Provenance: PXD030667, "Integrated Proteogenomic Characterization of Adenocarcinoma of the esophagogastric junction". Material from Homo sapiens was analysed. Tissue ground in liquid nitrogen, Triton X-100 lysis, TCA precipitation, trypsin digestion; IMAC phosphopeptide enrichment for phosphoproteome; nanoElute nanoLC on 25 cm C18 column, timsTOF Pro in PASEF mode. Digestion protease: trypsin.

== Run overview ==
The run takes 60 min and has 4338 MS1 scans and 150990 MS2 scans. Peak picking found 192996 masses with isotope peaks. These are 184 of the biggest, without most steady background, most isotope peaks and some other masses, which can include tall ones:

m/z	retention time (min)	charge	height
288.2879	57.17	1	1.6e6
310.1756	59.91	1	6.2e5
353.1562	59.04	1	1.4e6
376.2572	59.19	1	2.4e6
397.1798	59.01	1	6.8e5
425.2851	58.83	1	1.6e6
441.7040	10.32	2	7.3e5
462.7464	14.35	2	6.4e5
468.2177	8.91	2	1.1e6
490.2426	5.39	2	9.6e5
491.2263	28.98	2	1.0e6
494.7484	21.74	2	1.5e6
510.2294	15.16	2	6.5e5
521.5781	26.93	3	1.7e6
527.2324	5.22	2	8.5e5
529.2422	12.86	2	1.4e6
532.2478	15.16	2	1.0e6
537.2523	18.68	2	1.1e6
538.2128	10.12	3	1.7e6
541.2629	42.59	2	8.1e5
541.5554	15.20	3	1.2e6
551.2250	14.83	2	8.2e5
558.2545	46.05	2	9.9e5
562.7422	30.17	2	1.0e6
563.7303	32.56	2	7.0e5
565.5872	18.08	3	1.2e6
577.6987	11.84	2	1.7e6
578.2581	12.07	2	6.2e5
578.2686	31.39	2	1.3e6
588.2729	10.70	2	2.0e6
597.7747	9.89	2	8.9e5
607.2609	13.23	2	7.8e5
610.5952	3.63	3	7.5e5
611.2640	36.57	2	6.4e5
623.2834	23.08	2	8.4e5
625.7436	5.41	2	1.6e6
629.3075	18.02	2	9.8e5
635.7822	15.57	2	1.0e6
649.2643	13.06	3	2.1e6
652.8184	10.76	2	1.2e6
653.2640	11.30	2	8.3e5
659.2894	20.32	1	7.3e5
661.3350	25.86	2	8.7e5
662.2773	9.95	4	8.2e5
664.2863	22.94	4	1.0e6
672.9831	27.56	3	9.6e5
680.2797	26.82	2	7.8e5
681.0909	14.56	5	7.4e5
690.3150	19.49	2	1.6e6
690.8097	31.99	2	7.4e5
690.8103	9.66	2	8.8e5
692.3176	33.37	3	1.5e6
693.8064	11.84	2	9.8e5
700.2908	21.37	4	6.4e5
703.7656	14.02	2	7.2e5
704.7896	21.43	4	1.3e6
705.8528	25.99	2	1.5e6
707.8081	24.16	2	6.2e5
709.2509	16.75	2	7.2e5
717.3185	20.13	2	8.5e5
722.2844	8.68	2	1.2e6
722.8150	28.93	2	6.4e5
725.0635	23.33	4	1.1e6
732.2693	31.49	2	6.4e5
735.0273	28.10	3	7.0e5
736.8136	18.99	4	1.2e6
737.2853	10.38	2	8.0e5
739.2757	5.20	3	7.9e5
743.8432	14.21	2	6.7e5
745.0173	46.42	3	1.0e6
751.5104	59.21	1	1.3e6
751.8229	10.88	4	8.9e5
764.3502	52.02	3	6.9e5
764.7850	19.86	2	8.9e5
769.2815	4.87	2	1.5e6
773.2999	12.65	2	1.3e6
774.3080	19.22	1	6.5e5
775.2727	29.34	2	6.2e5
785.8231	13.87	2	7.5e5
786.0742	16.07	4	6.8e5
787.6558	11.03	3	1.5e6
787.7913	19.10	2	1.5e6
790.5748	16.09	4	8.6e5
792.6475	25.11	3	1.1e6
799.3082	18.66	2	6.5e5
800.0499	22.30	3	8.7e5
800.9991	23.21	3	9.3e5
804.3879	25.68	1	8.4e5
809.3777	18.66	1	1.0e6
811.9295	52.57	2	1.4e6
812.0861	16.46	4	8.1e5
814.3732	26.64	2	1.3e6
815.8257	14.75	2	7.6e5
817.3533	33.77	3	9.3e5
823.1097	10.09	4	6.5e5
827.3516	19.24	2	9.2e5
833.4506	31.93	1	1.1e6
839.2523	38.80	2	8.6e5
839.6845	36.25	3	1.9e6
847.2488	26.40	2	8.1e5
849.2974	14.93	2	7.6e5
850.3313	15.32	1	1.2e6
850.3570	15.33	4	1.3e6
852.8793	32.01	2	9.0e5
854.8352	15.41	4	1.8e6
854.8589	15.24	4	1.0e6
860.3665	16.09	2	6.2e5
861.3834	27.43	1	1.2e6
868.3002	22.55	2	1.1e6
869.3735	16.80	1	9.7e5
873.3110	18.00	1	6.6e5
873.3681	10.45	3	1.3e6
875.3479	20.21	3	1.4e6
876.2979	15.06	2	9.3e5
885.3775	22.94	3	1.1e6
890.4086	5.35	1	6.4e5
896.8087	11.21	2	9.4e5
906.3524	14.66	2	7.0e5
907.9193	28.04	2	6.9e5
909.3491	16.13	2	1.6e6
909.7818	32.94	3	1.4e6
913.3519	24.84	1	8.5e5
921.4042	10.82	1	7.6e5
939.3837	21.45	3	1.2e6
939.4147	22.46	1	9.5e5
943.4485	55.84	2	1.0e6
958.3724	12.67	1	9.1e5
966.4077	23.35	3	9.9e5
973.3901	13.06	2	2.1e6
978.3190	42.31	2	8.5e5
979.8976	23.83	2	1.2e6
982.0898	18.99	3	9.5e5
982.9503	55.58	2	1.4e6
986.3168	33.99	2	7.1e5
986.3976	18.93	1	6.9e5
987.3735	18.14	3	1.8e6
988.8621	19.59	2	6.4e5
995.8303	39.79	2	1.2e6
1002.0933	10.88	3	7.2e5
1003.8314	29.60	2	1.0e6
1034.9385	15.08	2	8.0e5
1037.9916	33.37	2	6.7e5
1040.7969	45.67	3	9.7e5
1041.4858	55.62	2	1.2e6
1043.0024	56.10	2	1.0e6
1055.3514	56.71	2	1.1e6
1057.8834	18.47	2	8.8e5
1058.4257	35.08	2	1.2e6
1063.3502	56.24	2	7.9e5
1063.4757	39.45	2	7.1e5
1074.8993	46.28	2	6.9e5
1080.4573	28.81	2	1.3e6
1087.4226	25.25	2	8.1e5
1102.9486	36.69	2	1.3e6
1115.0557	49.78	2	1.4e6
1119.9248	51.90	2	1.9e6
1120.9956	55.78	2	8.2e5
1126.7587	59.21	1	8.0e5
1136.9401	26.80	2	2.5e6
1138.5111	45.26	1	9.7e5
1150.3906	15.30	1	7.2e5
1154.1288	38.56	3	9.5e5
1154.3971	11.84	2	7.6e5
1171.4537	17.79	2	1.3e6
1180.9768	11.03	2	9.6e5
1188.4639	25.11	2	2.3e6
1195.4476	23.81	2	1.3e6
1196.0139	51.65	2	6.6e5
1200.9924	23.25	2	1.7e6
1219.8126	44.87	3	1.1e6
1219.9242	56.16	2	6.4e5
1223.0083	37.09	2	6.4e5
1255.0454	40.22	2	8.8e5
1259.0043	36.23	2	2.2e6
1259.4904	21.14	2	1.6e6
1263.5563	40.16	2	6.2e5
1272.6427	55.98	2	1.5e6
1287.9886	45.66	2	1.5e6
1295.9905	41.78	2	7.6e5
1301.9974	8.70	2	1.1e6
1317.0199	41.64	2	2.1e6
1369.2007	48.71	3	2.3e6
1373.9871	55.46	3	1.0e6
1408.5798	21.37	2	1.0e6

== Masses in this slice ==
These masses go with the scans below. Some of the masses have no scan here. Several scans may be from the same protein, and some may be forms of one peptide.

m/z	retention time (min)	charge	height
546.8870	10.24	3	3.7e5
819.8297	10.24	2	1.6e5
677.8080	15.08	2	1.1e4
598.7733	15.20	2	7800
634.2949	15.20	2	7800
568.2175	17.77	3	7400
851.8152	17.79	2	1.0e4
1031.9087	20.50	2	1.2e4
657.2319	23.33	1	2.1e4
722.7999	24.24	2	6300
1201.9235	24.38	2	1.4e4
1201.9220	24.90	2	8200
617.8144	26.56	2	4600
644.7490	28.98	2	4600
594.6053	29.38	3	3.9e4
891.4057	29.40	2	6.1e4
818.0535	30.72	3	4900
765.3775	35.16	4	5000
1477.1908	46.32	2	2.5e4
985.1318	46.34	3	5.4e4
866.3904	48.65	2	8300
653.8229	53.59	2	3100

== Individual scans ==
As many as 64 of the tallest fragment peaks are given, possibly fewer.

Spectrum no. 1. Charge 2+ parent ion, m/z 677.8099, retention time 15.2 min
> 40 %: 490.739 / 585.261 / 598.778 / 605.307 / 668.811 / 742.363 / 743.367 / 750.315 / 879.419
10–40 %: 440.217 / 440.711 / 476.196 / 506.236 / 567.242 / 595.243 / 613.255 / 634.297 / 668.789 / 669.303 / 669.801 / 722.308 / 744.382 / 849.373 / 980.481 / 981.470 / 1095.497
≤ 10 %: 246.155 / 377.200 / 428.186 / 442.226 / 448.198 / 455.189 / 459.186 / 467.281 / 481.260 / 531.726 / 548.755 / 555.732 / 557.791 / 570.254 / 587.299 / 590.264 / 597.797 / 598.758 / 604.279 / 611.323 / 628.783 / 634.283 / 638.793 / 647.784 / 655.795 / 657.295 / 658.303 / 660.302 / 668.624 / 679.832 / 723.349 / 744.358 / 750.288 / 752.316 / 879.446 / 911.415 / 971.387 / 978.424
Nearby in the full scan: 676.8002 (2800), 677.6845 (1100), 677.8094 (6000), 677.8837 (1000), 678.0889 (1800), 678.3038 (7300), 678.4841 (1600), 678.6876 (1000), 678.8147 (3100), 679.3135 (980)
Assigned peaks:
742.363,y6
490.739,y8^2
879.419,y7
750.315,b7
605.307,y5
585.261,a6
668.811,precursor-18^2
598.778,y10^2
669.801,precursor-17^2 isotope
669.303,precursor-17^2
506.236,y4
440.217,y7^2
595.243,b6-18
613.255,b6
1095.497,y9
980.481,y8
634.297,y11^2
849.373,b8
476.196,b5
587.299,y5-18
590.264,y10-17^2
455.189,TDTH internal
978.424,b9
377.200,y3
246.155,y2
Proposed peptide: SATDTHHVEMAR
Match confidence: confident
From: Branched-chain alpha-ketoacid dehydrogenase kinase (BCKDK, O14874)

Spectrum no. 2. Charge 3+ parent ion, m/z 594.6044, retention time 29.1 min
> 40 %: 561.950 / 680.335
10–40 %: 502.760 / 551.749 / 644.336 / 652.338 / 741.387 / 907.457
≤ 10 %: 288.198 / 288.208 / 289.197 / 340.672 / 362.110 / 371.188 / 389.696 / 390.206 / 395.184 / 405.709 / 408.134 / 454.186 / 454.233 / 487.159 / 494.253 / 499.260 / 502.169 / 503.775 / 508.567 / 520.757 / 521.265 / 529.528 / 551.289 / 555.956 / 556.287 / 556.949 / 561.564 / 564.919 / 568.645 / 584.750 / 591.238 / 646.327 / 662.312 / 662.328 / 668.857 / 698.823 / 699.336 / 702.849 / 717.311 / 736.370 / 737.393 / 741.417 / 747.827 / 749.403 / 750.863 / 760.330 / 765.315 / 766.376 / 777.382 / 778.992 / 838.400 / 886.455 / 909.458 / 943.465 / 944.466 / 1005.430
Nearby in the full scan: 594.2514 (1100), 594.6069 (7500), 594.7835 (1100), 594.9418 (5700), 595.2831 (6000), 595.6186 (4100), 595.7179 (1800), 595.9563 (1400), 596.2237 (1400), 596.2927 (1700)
Assigned peaks:
680.335,b6
561.950,precursor-98^3
502.760,y10-98^2
644.336,y6
551.749,y10^2
741.387,y7
652.338,a6
907.457,y9-98
777.382,b7
1005.430,y9
405.709,y8-98^2
288.198,y2
943.465,b9-98
551.289,b5
454.233,y9-98^2
747.827,b14^2
340.672,b6^2
662.328,b6-18
698.823,b14-98^2
362.110,PPS(ph) internal
520.757,b10-98^2
Proposed peptide: PRPEAEPPS(ph)PPSGDLR
Match confidence: fairly confident
From: TBC1 domain family member 22A (TBC1D22A, Q8WUA7)

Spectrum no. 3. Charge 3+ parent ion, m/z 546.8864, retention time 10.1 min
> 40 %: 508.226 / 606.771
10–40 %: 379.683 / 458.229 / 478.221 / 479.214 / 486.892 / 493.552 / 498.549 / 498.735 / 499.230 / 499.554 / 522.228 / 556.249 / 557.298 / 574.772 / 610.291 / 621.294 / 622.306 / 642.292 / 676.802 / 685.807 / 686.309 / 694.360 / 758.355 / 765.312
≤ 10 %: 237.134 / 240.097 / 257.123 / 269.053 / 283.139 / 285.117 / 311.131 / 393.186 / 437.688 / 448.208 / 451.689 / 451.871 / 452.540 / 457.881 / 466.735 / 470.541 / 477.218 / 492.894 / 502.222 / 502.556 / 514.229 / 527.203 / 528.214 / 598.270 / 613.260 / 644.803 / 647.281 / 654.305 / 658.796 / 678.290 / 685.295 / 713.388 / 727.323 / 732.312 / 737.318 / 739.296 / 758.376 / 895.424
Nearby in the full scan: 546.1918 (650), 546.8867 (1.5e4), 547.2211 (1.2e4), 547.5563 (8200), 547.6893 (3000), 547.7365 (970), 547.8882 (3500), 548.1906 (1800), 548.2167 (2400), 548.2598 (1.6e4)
Assigned peaks:
606.771,y10^2
642.292,y11^2
621.294,y5
686.309,y12^2 isotope
685.807,y12^2
758.355,y6
379.683,y6^2
498.735,y8^2
522.228,y4
694.360,y6-64
574.772,y10-64^2
557.298,y5-64
610.291,y11-64^2
676.802,y12-18^2
556.249,y9^2
514.229,precursor-98^3
727.323,y13-98^2
598.270,y10-17^2
466.735,y8-64^2
393.186,y3
448.208,y7^2
269.053,b2
895.424,y7
Proposed peptide: ST(ph)SATDTHHVEM(ox)AR
Match confidence: tentative
Other contenders: S(ph)TSATDTHHVEM(ox)AR (doubtful); STS(ph)ATDTHHVEM(ox)AR (doubtful)
From: Branched-chain alpha-ketoacid dehydrogenase kinase (BCKDK, O14874)

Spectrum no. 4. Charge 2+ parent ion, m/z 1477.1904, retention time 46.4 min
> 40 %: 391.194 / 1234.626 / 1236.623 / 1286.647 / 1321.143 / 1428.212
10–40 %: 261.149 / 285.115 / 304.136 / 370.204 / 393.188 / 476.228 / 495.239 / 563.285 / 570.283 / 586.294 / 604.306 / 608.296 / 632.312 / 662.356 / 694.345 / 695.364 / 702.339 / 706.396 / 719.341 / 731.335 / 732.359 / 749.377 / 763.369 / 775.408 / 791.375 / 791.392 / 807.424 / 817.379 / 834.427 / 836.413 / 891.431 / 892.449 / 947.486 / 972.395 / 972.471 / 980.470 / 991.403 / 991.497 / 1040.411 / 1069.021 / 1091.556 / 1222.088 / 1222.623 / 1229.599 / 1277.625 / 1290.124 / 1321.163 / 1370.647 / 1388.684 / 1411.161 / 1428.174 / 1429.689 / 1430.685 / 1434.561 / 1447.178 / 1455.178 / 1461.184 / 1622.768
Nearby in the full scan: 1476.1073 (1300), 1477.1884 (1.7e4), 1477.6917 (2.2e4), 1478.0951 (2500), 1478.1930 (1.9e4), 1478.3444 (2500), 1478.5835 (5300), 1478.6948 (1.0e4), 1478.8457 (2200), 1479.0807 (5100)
Assigned peaks:
1234.626,y12
391.194,y3
1428.212,precursor-98^2
1321.143,y27-17^2
1229.599,y25^2
632.312,b6-98
732.359,y7-17
836.413,y8
719.341,b7-98
749.377,y7
1091.556,b11-98
1277.625,y26-17^2
393.188,PHSA internal
1069.021,y22^2
817.379,y17-18^2
662.356,y6
972.395,b9-17
285.115,b3-98
891.431,b9-98
Proposed peptide: S(ph)QSLPHSATVTLGGTSDPSTLSSSALSER
Match confidence: leaning
Other contenders: SQS(ph)LPHSATVTLGGTSDPSTLSSSALSER (doubtful)
From: TBC1 domain family member 22A (TBC1D22A, Q8WUA7)

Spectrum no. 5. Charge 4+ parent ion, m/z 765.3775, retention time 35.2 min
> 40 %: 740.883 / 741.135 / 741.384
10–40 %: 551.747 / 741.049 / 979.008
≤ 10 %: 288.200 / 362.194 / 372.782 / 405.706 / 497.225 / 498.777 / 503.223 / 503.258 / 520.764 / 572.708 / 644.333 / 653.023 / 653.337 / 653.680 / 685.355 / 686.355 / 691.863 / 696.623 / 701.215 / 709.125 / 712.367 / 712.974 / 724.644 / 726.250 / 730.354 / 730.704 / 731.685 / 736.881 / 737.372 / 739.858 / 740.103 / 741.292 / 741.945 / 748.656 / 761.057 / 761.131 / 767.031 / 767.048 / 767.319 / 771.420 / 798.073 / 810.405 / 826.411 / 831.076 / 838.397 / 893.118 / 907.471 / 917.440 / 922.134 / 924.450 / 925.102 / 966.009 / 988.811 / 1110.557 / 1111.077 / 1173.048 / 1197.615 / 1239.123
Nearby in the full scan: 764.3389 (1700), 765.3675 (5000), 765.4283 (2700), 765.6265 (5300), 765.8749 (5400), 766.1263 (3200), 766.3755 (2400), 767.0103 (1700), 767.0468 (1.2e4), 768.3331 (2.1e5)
Relative to scan 2, this peptide measures about 1276.69 Da heavier. Shared peaks include scan 2's y2, y6, y7 and y10^2. Shifted by that mass, divided by the ion's charge: scan 2's b6^2 to 979.008 (b18^2 here).
Assigned peaks:
741.384,y7
741.135,precursor-98^4 isotope
740.883,precursor-98^4
979.008,b18^2
551.747,y10^2
644.333,y6
288.200,y2
1110.557,b21-98^2
405.706,y8-98^2
907.471,y9-98
761.131,precursor-17^4
810.405,y8-98
503.223,y9^2
362.194,y7-18^2
685.355,b19^3
Proposed peptide: PTLQEGPGLQQKPRPEAEPPS(ph)PPSGDLR
Match confidence: tentative
From: TBC1 domain family member 22A (TBC1D22A, Q8WUA7), if the peptide is right

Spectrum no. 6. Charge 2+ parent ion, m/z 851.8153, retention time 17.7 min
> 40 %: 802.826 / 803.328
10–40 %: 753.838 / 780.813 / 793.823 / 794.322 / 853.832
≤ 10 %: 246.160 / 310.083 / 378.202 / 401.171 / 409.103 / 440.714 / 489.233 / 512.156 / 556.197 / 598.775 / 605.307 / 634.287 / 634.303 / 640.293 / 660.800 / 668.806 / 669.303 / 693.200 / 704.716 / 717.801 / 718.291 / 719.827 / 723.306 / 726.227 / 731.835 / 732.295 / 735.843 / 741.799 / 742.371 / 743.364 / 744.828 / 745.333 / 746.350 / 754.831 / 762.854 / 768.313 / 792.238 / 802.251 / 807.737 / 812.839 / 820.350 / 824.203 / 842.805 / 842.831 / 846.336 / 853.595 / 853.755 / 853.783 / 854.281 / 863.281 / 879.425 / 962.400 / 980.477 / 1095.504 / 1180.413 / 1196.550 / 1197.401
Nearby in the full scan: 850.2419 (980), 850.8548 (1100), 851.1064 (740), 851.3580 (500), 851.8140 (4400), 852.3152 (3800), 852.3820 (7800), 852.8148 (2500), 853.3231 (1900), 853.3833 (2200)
Against scan 1, the neutral mass is about 348.01 Da heavier. Recurring here: scan 1's y2, y5, y6, y7, y8, y9, y10^2 and y11^2. Moved by the same mass: that scan's b5 to 824.203 (b7 here), b8 to 1197.401 (b10 here).
Assigned peaks:
803.328,precursor-98^2 isotope
802.826,precursor-98^2
863.281,b8-98
842.805,precursor-18^2
605.307,y5
598.775,y10^2
668.806,y12-98^2
879.425,y7
980.477,y8
742.371,y6
717.801,y12^2
768.313,y13^2
1197.401,b10
634.303,y11^2
1196.550,y10
1095.504,y9
824.203,b7
246.160,y2
726.227,b7-98
Proposed peptide: S(ph)TS(ph)ATDTHHVEMAR
Match confidence: fairly confident
Other contenders: ST(ph)S(ph)ATDTHHVEMAR (doubtful)
From: Branched-chain alpha-ketoacid dehydrogenase kinase (BCKDK, O14874)

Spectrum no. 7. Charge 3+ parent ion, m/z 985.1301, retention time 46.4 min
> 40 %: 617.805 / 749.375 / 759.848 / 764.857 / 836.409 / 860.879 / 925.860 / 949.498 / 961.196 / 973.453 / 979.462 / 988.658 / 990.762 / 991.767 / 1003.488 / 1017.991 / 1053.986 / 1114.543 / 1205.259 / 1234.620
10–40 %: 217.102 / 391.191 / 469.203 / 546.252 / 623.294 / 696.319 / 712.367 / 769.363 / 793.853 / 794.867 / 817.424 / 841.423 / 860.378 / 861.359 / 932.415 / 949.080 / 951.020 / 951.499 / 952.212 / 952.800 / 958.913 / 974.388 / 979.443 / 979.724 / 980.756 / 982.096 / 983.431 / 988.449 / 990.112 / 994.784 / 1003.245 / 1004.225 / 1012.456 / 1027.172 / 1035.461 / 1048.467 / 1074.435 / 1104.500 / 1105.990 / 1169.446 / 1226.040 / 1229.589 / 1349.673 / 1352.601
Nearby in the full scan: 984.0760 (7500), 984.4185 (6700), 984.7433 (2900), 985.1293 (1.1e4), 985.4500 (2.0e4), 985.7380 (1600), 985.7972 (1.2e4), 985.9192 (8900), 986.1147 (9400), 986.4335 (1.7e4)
Assigned peaks:
979.462,precursor-17^3
836.409,y8
1234.620,y12
949.498,y9
749.375,y7
617.805,y12^2
769.363,y15^2
860.378,b17^2
391.191,y3
793.853,b16-18^2
1229.589,y25^2
1349.673,y13
Proposed peptide: S(ph)QSLPHSATVTLGGTSDPSTLSSSALSER
Match confidence: leaning
Other contenders: SQS(ph)LPHSATVTLGGTSDPSTLSSSALSER (doubtful)
From: TBC1 domain family member 22A (TBC1D22A, Q8WUA7)

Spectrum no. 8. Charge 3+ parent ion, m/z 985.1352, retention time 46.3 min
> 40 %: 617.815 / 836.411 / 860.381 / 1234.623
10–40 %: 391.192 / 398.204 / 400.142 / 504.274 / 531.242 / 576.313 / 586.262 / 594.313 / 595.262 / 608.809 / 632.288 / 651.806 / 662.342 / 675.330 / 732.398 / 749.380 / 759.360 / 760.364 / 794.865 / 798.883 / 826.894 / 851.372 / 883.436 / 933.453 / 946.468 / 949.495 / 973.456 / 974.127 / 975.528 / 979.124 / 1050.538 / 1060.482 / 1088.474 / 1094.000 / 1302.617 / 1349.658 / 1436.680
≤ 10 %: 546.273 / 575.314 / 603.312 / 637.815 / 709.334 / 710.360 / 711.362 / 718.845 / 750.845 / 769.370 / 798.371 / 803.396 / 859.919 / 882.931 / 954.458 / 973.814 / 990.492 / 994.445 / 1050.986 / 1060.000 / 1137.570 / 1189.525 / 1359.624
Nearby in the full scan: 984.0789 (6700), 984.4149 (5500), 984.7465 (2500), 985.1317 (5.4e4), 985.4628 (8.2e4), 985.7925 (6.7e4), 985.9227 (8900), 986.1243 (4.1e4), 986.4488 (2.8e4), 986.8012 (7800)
Assigned peaks:
617.815,y12^2
836.411,y8
1234.623,y12
860.381,b17^2
949.495,y9
749.380,y7
504.274,y4
851.372,b17-18^2
933.453,y19^2
675.330,y13^2
979.124,precursor-18^3
1050.538,y10
651.806,b12^2
760.364,y15-18^2
391.192,y3
1088.474,b10
662.342,y6
1302.617,b12
1436.680,y14
1060.482,a10
586.262,b11-18^2
398.204,b4-98
608.809,y12-18^2
759.360,b15^2
595.262,b11^2
1094.000,b22-18^2
1349.658,y13
883.436,y18^2 isotope
750.845,b15-17^2
1189.525,b11
710.360,b15-98^2
1137.570,y11
546.273,b11-98^2
718.845,y14^2
769.370,y15^2
859.919,b18-98^2
990.492,b10-98
575.314,y5
882.931,y18^2
994.445,b20-17^2
1359.624,b13
1050.986,b21-17^2
Proposed peptide: SQS(ph)LPHSATVTLGGTSDPSTLSSSALSER
Match confidence: doubtful
Other contenders: S(ph)QSLPHSATVTLGGTSDPSTLSSSALSER (doubtful); SQSLPHS(ph)ATVTLGGTSDPSTLSSSALSER (doubtful)
From: TBC1 domain family member 22A (TBC1D22A, Q8WUA7)

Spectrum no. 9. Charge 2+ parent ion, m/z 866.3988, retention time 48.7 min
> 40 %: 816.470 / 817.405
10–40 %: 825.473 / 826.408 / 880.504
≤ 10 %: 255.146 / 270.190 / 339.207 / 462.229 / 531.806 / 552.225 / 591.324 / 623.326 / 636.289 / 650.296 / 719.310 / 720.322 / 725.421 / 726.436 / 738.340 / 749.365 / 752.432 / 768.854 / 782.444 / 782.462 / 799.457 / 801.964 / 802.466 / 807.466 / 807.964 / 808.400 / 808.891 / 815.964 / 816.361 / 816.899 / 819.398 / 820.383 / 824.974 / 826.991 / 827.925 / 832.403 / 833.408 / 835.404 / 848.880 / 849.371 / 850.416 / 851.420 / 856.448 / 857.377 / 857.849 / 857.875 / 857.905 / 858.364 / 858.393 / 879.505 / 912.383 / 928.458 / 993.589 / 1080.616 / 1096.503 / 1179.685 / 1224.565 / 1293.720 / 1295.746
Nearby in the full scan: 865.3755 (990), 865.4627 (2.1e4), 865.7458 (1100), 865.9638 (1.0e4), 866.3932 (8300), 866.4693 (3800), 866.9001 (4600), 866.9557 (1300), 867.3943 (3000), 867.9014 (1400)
Assigned peaks:
817.405,precursor-98^2
339.207,b3-98
857.875,precursor-17^2
462.229,y4
636.289,b5
1224.565,y10
912.383,b7
820.383,y7
928.458,b8-98
857.377,precursor-18^2
270.190,b2
1096.503,y9
Proposed peptide: RLS(ph)AQFENLMAESR
Match confidence: fairly confident
From: Syncoilin (SYNC, Q9H7C4)

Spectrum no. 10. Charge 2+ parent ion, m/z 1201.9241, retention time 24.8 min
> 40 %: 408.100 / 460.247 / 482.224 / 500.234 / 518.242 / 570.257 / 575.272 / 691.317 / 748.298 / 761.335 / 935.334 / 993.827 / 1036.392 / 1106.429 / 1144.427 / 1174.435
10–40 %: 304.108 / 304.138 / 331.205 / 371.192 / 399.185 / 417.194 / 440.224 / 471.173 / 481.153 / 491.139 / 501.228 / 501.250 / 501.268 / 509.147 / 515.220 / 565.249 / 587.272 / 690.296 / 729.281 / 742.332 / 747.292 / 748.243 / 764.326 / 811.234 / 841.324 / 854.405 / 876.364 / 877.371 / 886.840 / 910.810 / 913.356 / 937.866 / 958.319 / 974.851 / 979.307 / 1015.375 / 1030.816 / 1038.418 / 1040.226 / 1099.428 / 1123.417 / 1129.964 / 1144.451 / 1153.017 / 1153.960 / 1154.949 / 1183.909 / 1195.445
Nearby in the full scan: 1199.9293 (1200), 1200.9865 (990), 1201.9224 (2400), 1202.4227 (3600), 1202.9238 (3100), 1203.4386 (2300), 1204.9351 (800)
Assigned peaks:
500.234,b5-18
761.335,y7
518.242,b5
460.247,y4
575.272,y5
993.827,y17^2
1036.392,y9
408.100,SC(cam)C(cam) internal
747.292,b7-18
399.185,b4-18
417.194,b4
587.272,b6-18
304.108,b3
690.296,y6
331.205,y3
876.364,y8
1123.417,y10
509.147,TSC(cam)C(cam) internal
Proposed peptide: ESSITSC(cam)C(cam)S(ph)TSSC(cam)DADDEGVR
Match confidence: doubtful
Other contenders: ESSITSC(cam)C(cam)STS(ph)SC(cam)DADDEGVR (doubtful); ESSITSC(cam)C(cam)ST(ph)SSC(cam)DADDEGVR (doubtful); ESSITS(ph)C(cam)C(cam)STSSC(cam)DADDEGVR (doubtful)
From: Leucine carboxyl methyltransferase 1 (LCMT1, Q9UIC8)

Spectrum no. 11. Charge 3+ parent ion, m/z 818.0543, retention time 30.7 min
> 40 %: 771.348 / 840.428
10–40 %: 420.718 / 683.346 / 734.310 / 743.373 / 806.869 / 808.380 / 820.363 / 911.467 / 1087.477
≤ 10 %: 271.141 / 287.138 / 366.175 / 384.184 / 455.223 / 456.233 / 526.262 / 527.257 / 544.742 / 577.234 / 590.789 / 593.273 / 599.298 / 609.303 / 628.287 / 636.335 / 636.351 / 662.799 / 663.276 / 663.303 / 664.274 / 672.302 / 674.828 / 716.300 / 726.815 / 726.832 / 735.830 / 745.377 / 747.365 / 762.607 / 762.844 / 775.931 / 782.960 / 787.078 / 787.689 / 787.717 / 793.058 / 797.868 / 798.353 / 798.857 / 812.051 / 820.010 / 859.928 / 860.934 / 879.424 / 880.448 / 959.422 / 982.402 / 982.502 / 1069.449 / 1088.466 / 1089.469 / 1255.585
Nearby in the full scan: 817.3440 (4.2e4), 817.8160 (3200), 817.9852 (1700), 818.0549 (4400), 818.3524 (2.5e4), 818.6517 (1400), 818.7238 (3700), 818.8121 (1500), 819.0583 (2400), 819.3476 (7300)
Assigned peaks:
840.428,y8
420.718,y8^2
1087.477,b10
734.310,b7
911.467,y9
743.373,y7
683.346,y14^2
526.262,PASQAA internal
982.502,y10
959.422,b9
455.223,PASQA internal
456.233,y9^2
384.184,SAPQ internal
636.335,b7-98
747.365,y15^2
674.828,y14-17^2
812.051,precursor-18^3
859.928,y17^2
716.300,b7-18
663.276,b6
590.789,y12-17^2
599.298,y12^2
271.141,QAA internal
1255.585,b12
Proposed peptide: LPS(ph)PTSAPQQPASQAAPPTQGQGR
Match confidence: leaning
Other contenders: LPSPT(ph)SAPQQPASQAAPPTQGQGR (doubtful); LPSPTS(ph)APQQPASQAAPPTQGQGR (doubtful)
From: Synapsin-1 (SYN1, P17600)

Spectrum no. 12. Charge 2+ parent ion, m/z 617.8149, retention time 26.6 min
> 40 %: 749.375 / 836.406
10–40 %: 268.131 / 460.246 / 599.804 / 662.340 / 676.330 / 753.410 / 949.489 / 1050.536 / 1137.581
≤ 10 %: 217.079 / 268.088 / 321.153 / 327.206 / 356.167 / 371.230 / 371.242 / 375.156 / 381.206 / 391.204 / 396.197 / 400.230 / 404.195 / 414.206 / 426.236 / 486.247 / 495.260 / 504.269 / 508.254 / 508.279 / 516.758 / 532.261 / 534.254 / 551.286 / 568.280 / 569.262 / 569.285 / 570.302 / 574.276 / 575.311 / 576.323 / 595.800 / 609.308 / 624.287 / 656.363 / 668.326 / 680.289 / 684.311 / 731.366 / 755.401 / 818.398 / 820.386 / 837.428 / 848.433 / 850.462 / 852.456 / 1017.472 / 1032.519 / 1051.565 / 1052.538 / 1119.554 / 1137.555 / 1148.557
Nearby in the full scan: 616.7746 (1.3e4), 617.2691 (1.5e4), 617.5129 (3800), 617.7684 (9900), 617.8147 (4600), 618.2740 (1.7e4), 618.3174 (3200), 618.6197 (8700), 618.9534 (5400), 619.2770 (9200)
Assigned peaks:
836.406,y8
749.375,y7
949.489,y9
662.340,y6
1050.536,y10
1137.581,y11
268.131,b3-18
504.269,y4
575.311,y5
381.206,b4-18
569.285,y11^2
217.079,SE internal
516.758,y10-18^2
818.398,y8-18
731.366,b8
1119.554,y11-18
486.247,b5
609.308,precursor-17^2
1032.519,y10-18
Proposed peptide: PSTLSSSALSER
Match confidence: confident
From: TBC1 domain family member 22A (TBC1D22A, Q8WUA7)

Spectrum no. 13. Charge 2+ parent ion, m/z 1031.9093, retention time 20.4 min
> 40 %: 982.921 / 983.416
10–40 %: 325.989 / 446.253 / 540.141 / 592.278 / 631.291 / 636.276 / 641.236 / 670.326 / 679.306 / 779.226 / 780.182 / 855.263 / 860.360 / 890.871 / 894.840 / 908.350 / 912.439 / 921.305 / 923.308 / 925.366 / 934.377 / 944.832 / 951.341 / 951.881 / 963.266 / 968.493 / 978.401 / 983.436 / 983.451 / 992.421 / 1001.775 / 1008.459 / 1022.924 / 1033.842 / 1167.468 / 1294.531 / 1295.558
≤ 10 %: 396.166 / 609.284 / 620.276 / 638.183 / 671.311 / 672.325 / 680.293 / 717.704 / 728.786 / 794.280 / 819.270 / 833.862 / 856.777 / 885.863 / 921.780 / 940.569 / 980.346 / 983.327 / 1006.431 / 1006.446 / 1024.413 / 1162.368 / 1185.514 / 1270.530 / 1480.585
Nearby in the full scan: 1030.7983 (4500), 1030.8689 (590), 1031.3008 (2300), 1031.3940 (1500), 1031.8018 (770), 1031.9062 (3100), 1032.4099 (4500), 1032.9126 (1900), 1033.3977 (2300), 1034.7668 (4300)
Assigned peaks:
983.416,precursor-98^2 isotope
982.921,precursor-98^2
679.306,y7
1022.924,precursor-18^2
592.278,y6
1294.531,y12
1480.585,y14
1185.514,b10-98
671.311,b6-98
1006.446,y10
Proposed peptide: T(ph)KSWGEQC(cam)PETSGTDSGR
Match confidence: tentative
Other contenders: TKS(ph)WGEQC(cam)PETSGTDSGR (tentative)
From: Inositol-trisphosphate 3-kinase B (ITPKB, P27987)

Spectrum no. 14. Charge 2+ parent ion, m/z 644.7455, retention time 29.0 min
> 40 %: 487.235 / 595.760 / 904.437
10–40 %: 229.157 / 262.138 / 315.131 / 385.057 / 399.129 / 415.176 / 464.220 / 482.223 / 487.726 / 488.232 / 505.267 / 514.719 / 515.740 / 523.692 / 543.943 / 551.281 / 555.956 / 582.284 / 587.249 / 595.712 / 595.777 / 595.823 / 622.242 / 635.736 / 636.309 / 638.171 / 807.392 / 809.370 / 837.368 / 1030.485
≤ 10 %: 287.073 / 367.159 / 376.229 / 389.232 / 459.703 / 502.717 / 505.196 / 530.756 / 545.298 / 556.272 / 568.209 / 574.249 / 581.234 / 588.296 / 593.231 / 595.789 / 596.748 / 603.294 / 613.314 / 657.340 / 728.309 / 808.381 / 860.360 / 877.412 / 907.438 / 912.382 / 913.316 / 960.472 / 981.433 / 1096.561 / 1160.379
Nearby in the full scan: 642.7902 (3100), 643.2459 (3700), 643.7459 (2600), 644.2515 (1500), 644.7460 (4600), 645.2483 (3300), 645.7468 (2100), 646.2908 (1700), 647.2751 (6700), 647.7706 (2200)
Assigned peaks:
487.235,y4-17
904.437,y8
595.760,precursor-98^2
385.057,b3
807.392,y7
262.138,y2
1030.485,y10-98
635.736,precursor-18^2
515.740,y10-98^2
Proposed peptide: C(cam)GS(ph)PTAMEIDK
Match confidence: fairly confident
From: Inositol-trisphosphate 3-kinase B (ITPKB, P27987)

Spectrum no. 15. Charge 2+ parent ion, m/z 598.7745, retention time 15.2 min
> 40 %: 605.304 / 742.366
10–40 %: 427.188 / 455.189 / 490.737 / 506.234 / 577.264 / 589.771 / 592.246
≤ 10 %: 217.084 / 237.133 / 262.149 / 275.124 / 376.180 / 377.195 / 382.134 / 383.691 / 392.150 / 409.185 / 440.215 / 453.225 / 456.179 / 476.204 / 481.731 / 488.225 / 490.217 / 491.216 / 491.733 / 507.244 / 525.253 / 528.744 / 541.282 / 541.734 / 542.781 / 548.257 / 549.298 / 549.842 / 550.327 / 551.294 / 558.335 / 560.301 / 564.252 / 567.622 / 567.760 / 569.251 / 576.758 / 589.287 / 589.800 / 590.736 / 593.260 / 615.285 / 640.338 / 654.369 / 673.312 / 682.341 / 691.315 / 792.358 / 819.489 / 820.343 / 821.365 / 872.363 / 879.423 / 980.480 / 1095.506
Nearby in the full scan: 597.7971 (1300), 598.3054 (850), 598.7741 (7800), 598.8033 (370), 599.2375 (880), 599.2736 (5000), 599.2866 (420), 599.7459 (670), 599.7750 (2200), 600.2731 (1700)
Against scan 1, this peptide measures about 158.07 Da lighter. Shared peaks include that scan's y4, y5, y6, y7, y7^2, y8, y8^2 and y9. Moved by the same mass: scan 1's b6 to 455.189 (b4 here), b7 to 592.246 (b5 here), b8 to 691.315 (b6 here), b9 to 820.343 (b7 here).
Assigned peaks:
742.366,y6
605.304,y5
490.737,y8^2
506.234,y4
589.771,precursor-18^2
455.189,b4
592.246,b5
564.252,a5
691.315,b6
481.731,y8-18^2
879.423,y7
377.195,y3
440.215,y7^2
548.257,y9^2
488.225,y4-18
217.084,b2
275.124,HH internal
792.358,a7
673.312,b6-18
980.480,y8
1095.506,y9
820.343,b7
237.133,HV internal
476.204,b8^2
Proposed peptide: TDTHHVEMAR
Match confidence: confident
From: Branched-chain alpha-ketoacid dehydrogenase kinase (BCKDK, O14874)

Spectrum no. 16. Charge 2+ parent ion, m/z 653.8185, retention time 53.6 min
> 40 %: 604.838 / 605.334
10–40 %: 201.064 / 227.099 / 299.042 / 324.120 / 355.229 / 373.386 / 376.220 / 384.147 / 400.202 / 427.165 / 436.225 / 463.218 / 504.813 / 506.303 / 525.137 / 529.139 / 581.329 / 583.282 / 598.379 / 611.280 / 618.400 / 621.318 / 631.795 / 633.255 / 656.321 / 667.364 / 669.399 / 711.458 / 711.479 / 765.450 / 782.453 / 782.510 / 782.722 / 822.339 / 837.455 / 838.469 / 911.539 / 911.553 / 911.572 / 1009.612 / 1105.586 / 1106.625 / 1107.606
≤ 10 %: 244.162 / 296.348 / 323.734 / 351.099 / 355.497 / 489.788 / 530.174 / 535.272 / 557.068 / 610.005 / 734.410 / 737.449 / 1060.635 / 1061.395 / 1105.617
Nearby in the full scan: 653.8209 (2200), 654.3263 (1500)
Assigned peaks:
604.838,precursor-98^2
611.280,b6-98
504.813,y9^2
427.165,b4-98
837.455,b8-98
911.553,y8
355.229,ILQ internal
299.042,b2
525.137,b4
598.379,y5
782.510,y7
711.479,y6
822.339,b7
244.162,y2
Proposed peptide: MS(ph)PEALILQPK
Match confidence: confident
From: TBC1 domain family member 22A (TBC1D22A, Q8WUA7)

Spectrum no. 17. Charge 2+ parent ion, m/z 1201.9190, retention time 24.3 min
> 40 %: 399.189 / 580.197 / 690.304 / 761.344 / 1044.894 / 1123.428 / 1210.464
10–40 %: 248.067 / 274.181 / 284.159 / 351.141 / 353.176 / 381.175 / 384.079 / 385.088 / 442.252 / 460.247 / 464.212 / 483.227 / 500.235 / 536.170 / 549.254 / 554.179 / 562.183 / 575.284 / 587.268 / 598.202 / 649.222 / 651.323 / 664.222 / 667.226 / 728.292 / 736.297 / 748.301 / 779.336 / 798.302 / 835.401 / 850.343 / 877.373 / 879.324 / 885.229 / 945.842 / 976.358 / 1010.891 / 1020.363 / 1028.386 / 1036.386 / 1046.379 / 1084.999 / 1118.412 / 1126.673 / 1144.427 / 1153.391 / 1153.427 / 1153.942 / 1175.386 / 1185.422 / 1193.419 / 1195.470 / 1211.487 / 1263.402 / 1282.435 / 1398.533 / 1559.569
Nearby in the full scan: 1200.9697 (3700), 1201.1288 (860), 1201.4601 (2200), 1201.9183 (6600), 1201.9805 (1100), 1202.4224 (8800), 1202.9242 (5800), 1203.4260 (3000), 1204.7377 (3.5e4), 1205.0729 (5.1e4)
Assigned peaks:
1210.464,y11
580.197,b5-18
399.189,b4-98
1123.428,y10
690.304,y6
761.344,y7
1044.894,y19-98^2
1036.386,y9
575.284,y5
1398.533,y13
460.247,y4
587.268,b6-98
1175.386,b10-18
598.202,b5
1193.419,precursor-17^2
500.235,b5-98
667.226,b6-18
384.079,b3
248.067,SC(cam) internal
Proposed peptide: ESS(ph)ITSC(cam)C(cam)STSSC(cam)DADDEGVR
Match confidence: leaning
Other contenders: ES(ph)SITSC(cam)C(cam)STSSC(cam)DADDEGVR (doubtful); ESSIT(ph)SC(cam)C(cam)STSSC(cam)DADDEGVR (doubtful)
From: Leucine carboxyl methyltransferase 1 (LCMT1, Q9UIC8)

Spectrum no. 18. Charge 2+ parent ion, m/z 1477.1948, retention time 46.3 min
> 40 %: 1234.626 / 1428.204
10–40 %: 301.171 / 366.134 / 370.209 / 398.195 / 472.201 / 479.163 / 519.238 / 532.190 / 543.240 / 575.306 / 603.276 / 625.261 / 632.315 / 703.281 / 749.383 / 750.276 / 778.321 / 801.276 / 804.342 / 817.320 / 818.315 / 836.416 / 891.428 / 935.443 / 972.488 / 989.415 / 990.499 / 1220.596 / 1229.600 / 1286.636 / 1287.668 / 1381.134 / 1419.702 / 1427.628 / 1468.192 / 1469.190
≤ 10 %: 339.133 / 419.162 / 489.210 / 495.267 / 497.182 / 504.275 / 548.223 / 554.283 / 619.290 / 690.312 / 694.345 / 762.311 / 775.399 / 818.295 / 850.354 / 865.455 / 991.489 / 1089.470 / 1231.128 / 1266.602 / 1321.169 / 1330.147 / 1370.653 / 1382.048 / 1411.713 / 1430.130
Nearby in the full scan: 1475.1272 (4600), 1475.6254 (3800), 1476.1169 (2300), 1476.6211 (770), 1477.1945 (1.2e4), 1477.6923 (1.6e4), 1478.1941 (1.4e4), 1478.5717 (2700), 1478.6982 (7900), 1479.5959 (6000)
Compared with scan 12, this peptide measures about 1718.76 Da heavier. The peaks in common include that scan's y4, y5, y7 and y8.
Assigned peaks:
1428.204,precursor-98^2
1234.626,y12
1229.600,y25^2
836.416,y8
891.428,b9-98
990.499,b10-98
749.383,y7
575.306,y5
632.315,b6-98
1220.596,y25-18^2
989.415,b9
1419.702,b15-98
1381.134,b28-18^2
1468.192,precursor-18^2
817.320,b7
504.275,y4
1321.169,y27-17^2
Proposed peptide: S(ph)QSLPHSATVTLGGTSDPSTLSSSALSER
Match confidence: leaning
Other contenders: SQS(ph)LPHSATVTLGGTSDPSTLSSSALSER (doubtful)
From: TBC1 domain family member 22A (TBC1D22A, Q8WUA7)

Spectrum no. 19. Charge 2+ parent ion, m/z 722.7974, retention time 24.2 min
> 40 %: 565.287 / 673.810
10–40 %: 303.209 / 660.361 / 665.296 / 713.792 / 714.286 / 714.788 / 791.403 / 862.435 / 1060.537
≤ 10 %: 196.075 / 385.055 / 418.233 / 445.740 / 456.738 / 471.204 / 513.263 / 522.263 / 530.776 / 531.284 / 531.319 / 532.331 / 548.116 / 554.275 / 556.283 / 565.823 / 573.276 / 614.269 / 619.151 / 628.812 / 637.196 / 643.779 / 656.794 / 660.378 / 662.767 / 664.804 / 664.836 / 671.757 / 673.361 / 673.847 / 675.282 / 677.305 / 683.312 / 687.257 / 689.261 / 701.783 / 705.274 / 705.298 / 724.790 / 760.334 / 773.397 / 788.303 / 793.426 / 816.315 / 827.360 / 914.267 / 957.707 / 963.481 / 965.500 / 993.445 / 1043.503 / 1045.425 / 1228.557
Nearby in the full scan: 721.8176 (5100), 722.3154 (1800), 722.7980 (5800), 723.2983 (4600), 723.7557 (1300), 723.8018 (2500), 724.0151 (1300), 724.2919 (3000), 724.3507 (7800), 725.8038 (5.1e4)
Relative to scan 14, the neutral mass is about 156.10 Da heavier. Shared peaks include that scan's b3. Moved by the same mass: scan 14's y2 to 418.233 (y3 here), y7 to 963.481 (y8 here), y8 to 1060.537 (y9 here).
Assigned peaks:
673.810,precursor-98^2
565.287,y10-98^2
714.788,precursor-17^2 isotope
791.403,y6
1060.537,y9
714.286,precursor-17^2
862.435,y7
303.209,y2
713.792,precursor-18^2
660.361,y5
385.055,b3
530.776,y9^2
914.267,b8
418.233,y3
614.269,y10^2
963.481,y8
687.257,b7-98
773.397,y6-18
522.263,y9-17^2
531.319,y4
1043.503,y9-17
Proposed peptide: C(cam)GS(ph)PTAMEIDKR
Match confidence: confident
From: Inositol-trisphosphate 3-kinase B (ITPKB, P27987)

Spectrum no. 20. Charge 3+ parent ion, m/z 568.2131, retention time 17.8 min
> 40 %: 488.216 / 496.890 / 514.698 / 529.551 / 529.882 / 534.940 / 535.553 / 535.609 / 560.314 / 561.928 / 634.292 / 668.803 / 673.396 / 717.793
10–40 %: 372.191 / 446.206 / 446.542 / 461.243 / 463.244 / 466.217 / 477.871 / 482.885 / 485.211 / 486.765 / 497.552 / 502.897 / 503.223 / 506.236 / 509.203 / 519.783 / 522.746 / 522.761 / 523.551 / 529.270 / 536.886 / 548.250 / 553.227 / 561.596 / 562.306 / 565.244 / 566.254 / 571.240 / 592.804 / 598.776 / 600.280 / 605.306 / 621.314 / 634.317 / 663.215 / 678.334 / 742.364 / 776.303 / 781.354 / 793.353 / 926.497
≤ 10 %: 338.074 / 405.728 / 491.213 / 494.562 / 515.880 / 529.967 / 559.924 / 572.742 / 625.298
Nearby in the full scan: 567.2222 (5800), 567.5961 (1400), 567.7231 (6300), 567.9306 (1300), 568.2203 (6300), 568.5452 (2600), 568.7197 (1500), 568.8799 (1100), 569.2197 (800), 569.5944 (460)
The same neutral mass as scan 6, in a different charge state and at about the same time. The peaks in common include scan 6's y5, y6, y10^2, y11^2 and y12^2.
Assigned peaks:
535.553,precursor-98^3
634.292,y11^2
668.803,y12-98^2
717.793,y12^2
605.306,y5
742.364,y6
598.776,y10^2
506.236,y4
548.250,y9^2
338.074,b3-98
Proposed peptide: S(ph)TS(ph)ATDTHHVEMAR
Match confidence: leaning
Other contenders: ST(ph)S(ph)ATDTHHVEMAR (doubtful)
From: Branched-chain alpha-ketoacid dehydrogenase kinase (BCKDK, O14874)

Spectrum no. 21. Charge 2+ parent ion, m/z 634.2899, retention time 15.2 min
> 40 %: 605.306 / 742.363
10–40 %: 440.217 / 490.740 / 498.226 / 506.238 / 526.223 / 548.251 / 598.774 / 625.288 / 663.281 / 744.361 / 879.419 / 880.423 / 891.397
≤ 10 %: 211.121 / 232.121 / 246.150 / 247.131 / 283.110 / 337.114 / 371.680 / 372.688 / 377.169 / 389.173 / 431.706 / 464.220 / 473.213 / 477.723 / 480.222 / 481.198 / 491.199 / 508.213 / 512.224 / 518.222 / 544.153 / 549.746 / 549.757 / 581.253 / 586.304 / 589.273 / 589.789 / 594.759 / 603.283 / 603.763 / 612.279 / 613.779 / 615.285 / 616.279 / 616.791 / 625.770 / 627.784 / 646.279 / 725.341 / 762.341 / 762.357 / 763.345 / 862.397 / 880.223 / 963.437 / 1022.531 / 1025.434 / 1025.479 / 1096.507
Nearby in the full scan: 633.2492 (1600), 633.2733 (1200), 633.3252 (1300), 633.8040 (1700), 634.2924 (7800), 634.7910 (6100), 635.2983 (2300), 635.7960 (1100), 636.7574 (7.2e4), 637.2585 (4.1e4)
Compared with scan 15, the neutral mass is about 71.03 Da heavier. The two peak together, so the shorter may have broken off the longer in the ion source. Shared peaks include scan 15's y4, y5, y6, y7, y7^2, y8^2 and y9^2. Moved by the same mass: scan 15's b4 to 526.223 (b5 here), b5 to 663.281 (b6 here), b6 to 762.357 (b7 here).
Assigned peaks:
742.363,y6
605.306,y5
625.288,precursor-18^2
526.223,b5
598.774,y10^2
490.740,y8^2
663.281,b6
498.226,a5
440.217,y7^2
506.238,y4
548.251,y9^2
879.419,y7
891.397,b8
491.199,DTHH internal
725.341,y6-17
762.357,b7
508.213,b5-18
431.706,y7-17^2
862.397,y7-17
963.437,y8-17
371.680,y6^2
Proposed peptide: ATDTHHVEMAR
Match confidence: confident
From: Branched-chain alpha-ketoacid dehydrogenase kinase (BCKDK, O14874)

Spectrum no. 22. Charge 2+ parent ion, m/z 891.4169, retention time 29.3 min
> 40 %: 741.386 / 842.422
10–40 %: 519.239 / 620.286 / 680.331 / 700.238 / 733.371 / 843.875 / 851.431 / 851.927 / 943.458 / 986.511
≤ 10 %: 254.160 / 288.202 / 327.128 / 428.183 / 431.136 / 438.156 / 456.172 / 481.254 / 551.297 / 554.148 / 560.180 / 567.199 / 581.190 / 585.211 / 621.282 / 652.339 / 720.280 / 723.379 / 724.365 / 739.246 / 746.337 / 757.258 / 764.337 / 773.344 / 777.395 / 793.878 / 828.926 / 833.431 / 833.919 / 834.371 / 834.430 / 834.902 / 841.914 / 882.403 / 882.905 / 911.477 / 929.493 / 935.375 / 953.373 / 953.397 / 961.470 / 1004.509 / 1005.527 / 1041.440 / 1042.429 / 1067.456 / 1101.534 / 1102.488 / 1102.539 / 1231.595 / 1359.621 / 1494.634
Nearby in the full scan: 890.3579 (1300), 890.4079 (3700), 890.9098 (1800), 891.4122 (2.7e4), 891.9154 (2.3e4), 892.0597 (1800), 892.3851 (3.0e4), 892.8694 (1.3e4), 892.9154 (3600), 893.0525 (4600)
The same neutral mass as scan 2, in a different charge state and at about the same time. Recurring here: that scan's b5, b6, b7, y2 and y7.
Assigned peaks:
842.422,precursor-98^2
741.386,y7
943.458,b9-98
680.331,b6
882.905,precursor-17^2
288.202,y2
1041.440,b9
834.371,y15-17^2
1102.488,y10
254.160,b2
621.282,PEAEPP internal
652.339,a6
882.403,precursor-18^2
551.297,b5
723.379,y7-18
1004.509,y10-98
724.365,y7-17
777.395,b7
1494.634,b14
Proposed peptide: PRPEAEPPS(ph)PPSGDLR
Match confidence: leaning
From: TBC1 domain family member 22A (TBC1D22A, Q8WUA7), if the peptide is right

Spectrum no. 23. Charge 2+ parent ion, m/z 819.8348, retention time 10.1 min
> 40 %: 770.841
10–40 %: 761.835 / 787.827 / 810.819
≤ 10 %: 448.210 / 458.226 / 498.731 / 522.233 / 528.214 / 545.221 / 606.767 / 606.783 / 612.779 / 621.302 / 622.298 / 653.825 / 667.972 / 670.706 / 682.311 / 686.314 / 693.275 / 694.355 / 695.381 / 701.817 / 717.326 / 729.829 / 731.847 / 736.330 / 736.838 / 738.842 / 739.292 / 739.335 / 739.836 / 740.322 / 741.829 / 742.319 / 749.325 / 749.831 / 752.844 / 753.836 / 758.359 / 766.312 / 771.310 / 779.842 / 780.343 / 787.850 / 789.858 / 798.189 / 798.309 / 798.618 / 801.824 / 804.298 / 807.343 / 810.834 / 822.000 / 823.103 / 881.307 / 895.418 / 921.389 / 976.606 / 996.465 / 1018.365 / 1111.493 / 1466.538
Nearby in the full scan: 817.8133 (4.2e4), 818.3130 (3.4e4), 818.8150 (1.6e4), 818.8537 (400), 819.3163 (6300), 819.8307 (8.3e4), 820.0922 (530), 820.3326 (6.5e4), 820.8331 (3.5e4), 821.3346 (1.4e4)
Assigned peaks:
770.841,precursor-98^2
787.827,precursor-64^2
606.767,y10^2
736.838,y13^2 isotope
996.465,y8
736.330,y13^2
522.233,y4
758.359,y6
895.418,y7
621.302,y5
448.210,y7^2
545.221,b6-98
810.834,precursor-18^2
1111.493,y9
881.307,b8
498.731,y8^2
1018.365,b9
Proposed peptide: S(ph)TSATDTHHVEM(ox)AR
Match confidence: fairly confident
From: Branched-chain alpha-ketoacid dehydrogenase kinase (BCKDK, O14874)

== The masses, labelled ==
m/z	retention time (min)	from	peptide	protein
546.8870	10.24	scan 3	ST(ph)SATDTHHVEM(ox)AR (site uncertain)	BCKDK
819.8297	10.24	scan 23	S(ph)TSATDTHHVEM(ox)AR	BCKDK
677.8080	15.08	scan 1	SATDTHHVEMAR	BCKDK
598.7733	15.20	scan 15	TDTHHVEMAR	BCKDK
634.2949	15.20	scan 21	ATDTHHVEMAR	BCKDK
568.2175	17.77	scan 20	S(ph)TS(ph)ATDTHHVEMAR (site uncertain)	BCKDK
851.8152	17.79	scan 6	S(ph)TS(ph)ATDTHHVEMAR (site uncertain)	BCKDK
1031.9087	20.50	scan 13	T(ph)KSWGEQC(cam)PETSGTDSGR (site uncertain)	ITPKB
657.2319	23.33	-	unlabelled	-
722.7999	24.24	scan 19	C(cam)GS(ph)PTAMEIDKR	ITPKB
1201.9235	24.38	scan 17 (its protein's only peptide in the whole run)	ESS(ph)ITSC(cam)C(cam)STSSC(cam)DADDEGVR (site uncertain)	LCMT1 (rests on one peptide)
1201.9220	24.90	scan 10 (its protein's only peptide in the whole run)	ESSITSC(cam)C(cam)S(ph)TSSC(cam)DADDEGVR (site uncertain)	LCMT1 (rests on one peptide)
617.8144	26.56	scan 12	PSTLSSSALSER	TBC1D22A
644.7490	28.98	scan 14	C(cam)GS(ph)PTAMEIDK	ITPKB
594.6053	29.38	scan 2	PRPEAEPPS(ph)PPSGDLR	TBC1D22A
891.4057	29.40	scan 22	PRPEAEPPS(ph)PPSGDLR (uncertain)	TBC1D22A, if the peptide is right
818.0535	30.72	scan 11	LPS(ph)PTSAPQQPASQAAPPTQGQGR (site uncertain)	SYN1
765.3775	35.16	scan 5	PTLQEGPGLQQKPRPEAEPPS(ph)PPSGDLR (uncertain)	TBC1D22A, if the peptide is right
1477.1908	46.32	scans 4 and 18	S(ph)QSLPHSATVTLGGTSDPSTLSSSALSER (site uncertain)	TBC1D22A
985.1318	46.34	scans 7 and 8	S(ph)QSLPHSATVTLGGTSDPSTLSSSALSER (site uncertain)	TBC1D22A
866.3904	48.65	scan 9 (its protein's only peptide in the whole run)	RLS(ph)AQFENLMAESR	SYNC (rests on one peptide)
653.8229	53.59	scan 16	MS(ph)PEALILQPK	TBC1D22A

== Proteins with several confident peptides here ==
- Scans 1, 3, 6, 15, 20, 21 and 23: 4 peptides of Branched-chain alpha-ketoacid dehydrogenase kinase (BCKDK, O14874). These scans cover residues 31-44 of its 412 residues.
- Scans 2, 4, 7, 8, 12, 16 and 18: 4 peptides of TBC1 domain family member 22A (TBC1D22A, Q8WUA7). These scans cover residues 124-139, 165-193 and 287-297 of its 517 residues. Scans 5 and 22 may belong here too.
- Scans 13, 14 and 19: 3 peptides of Inositol-trisphosphate 3-kinase B (ITPKB, P27987). These scans cover residues 202-219 and 267-278 of its 946 residues.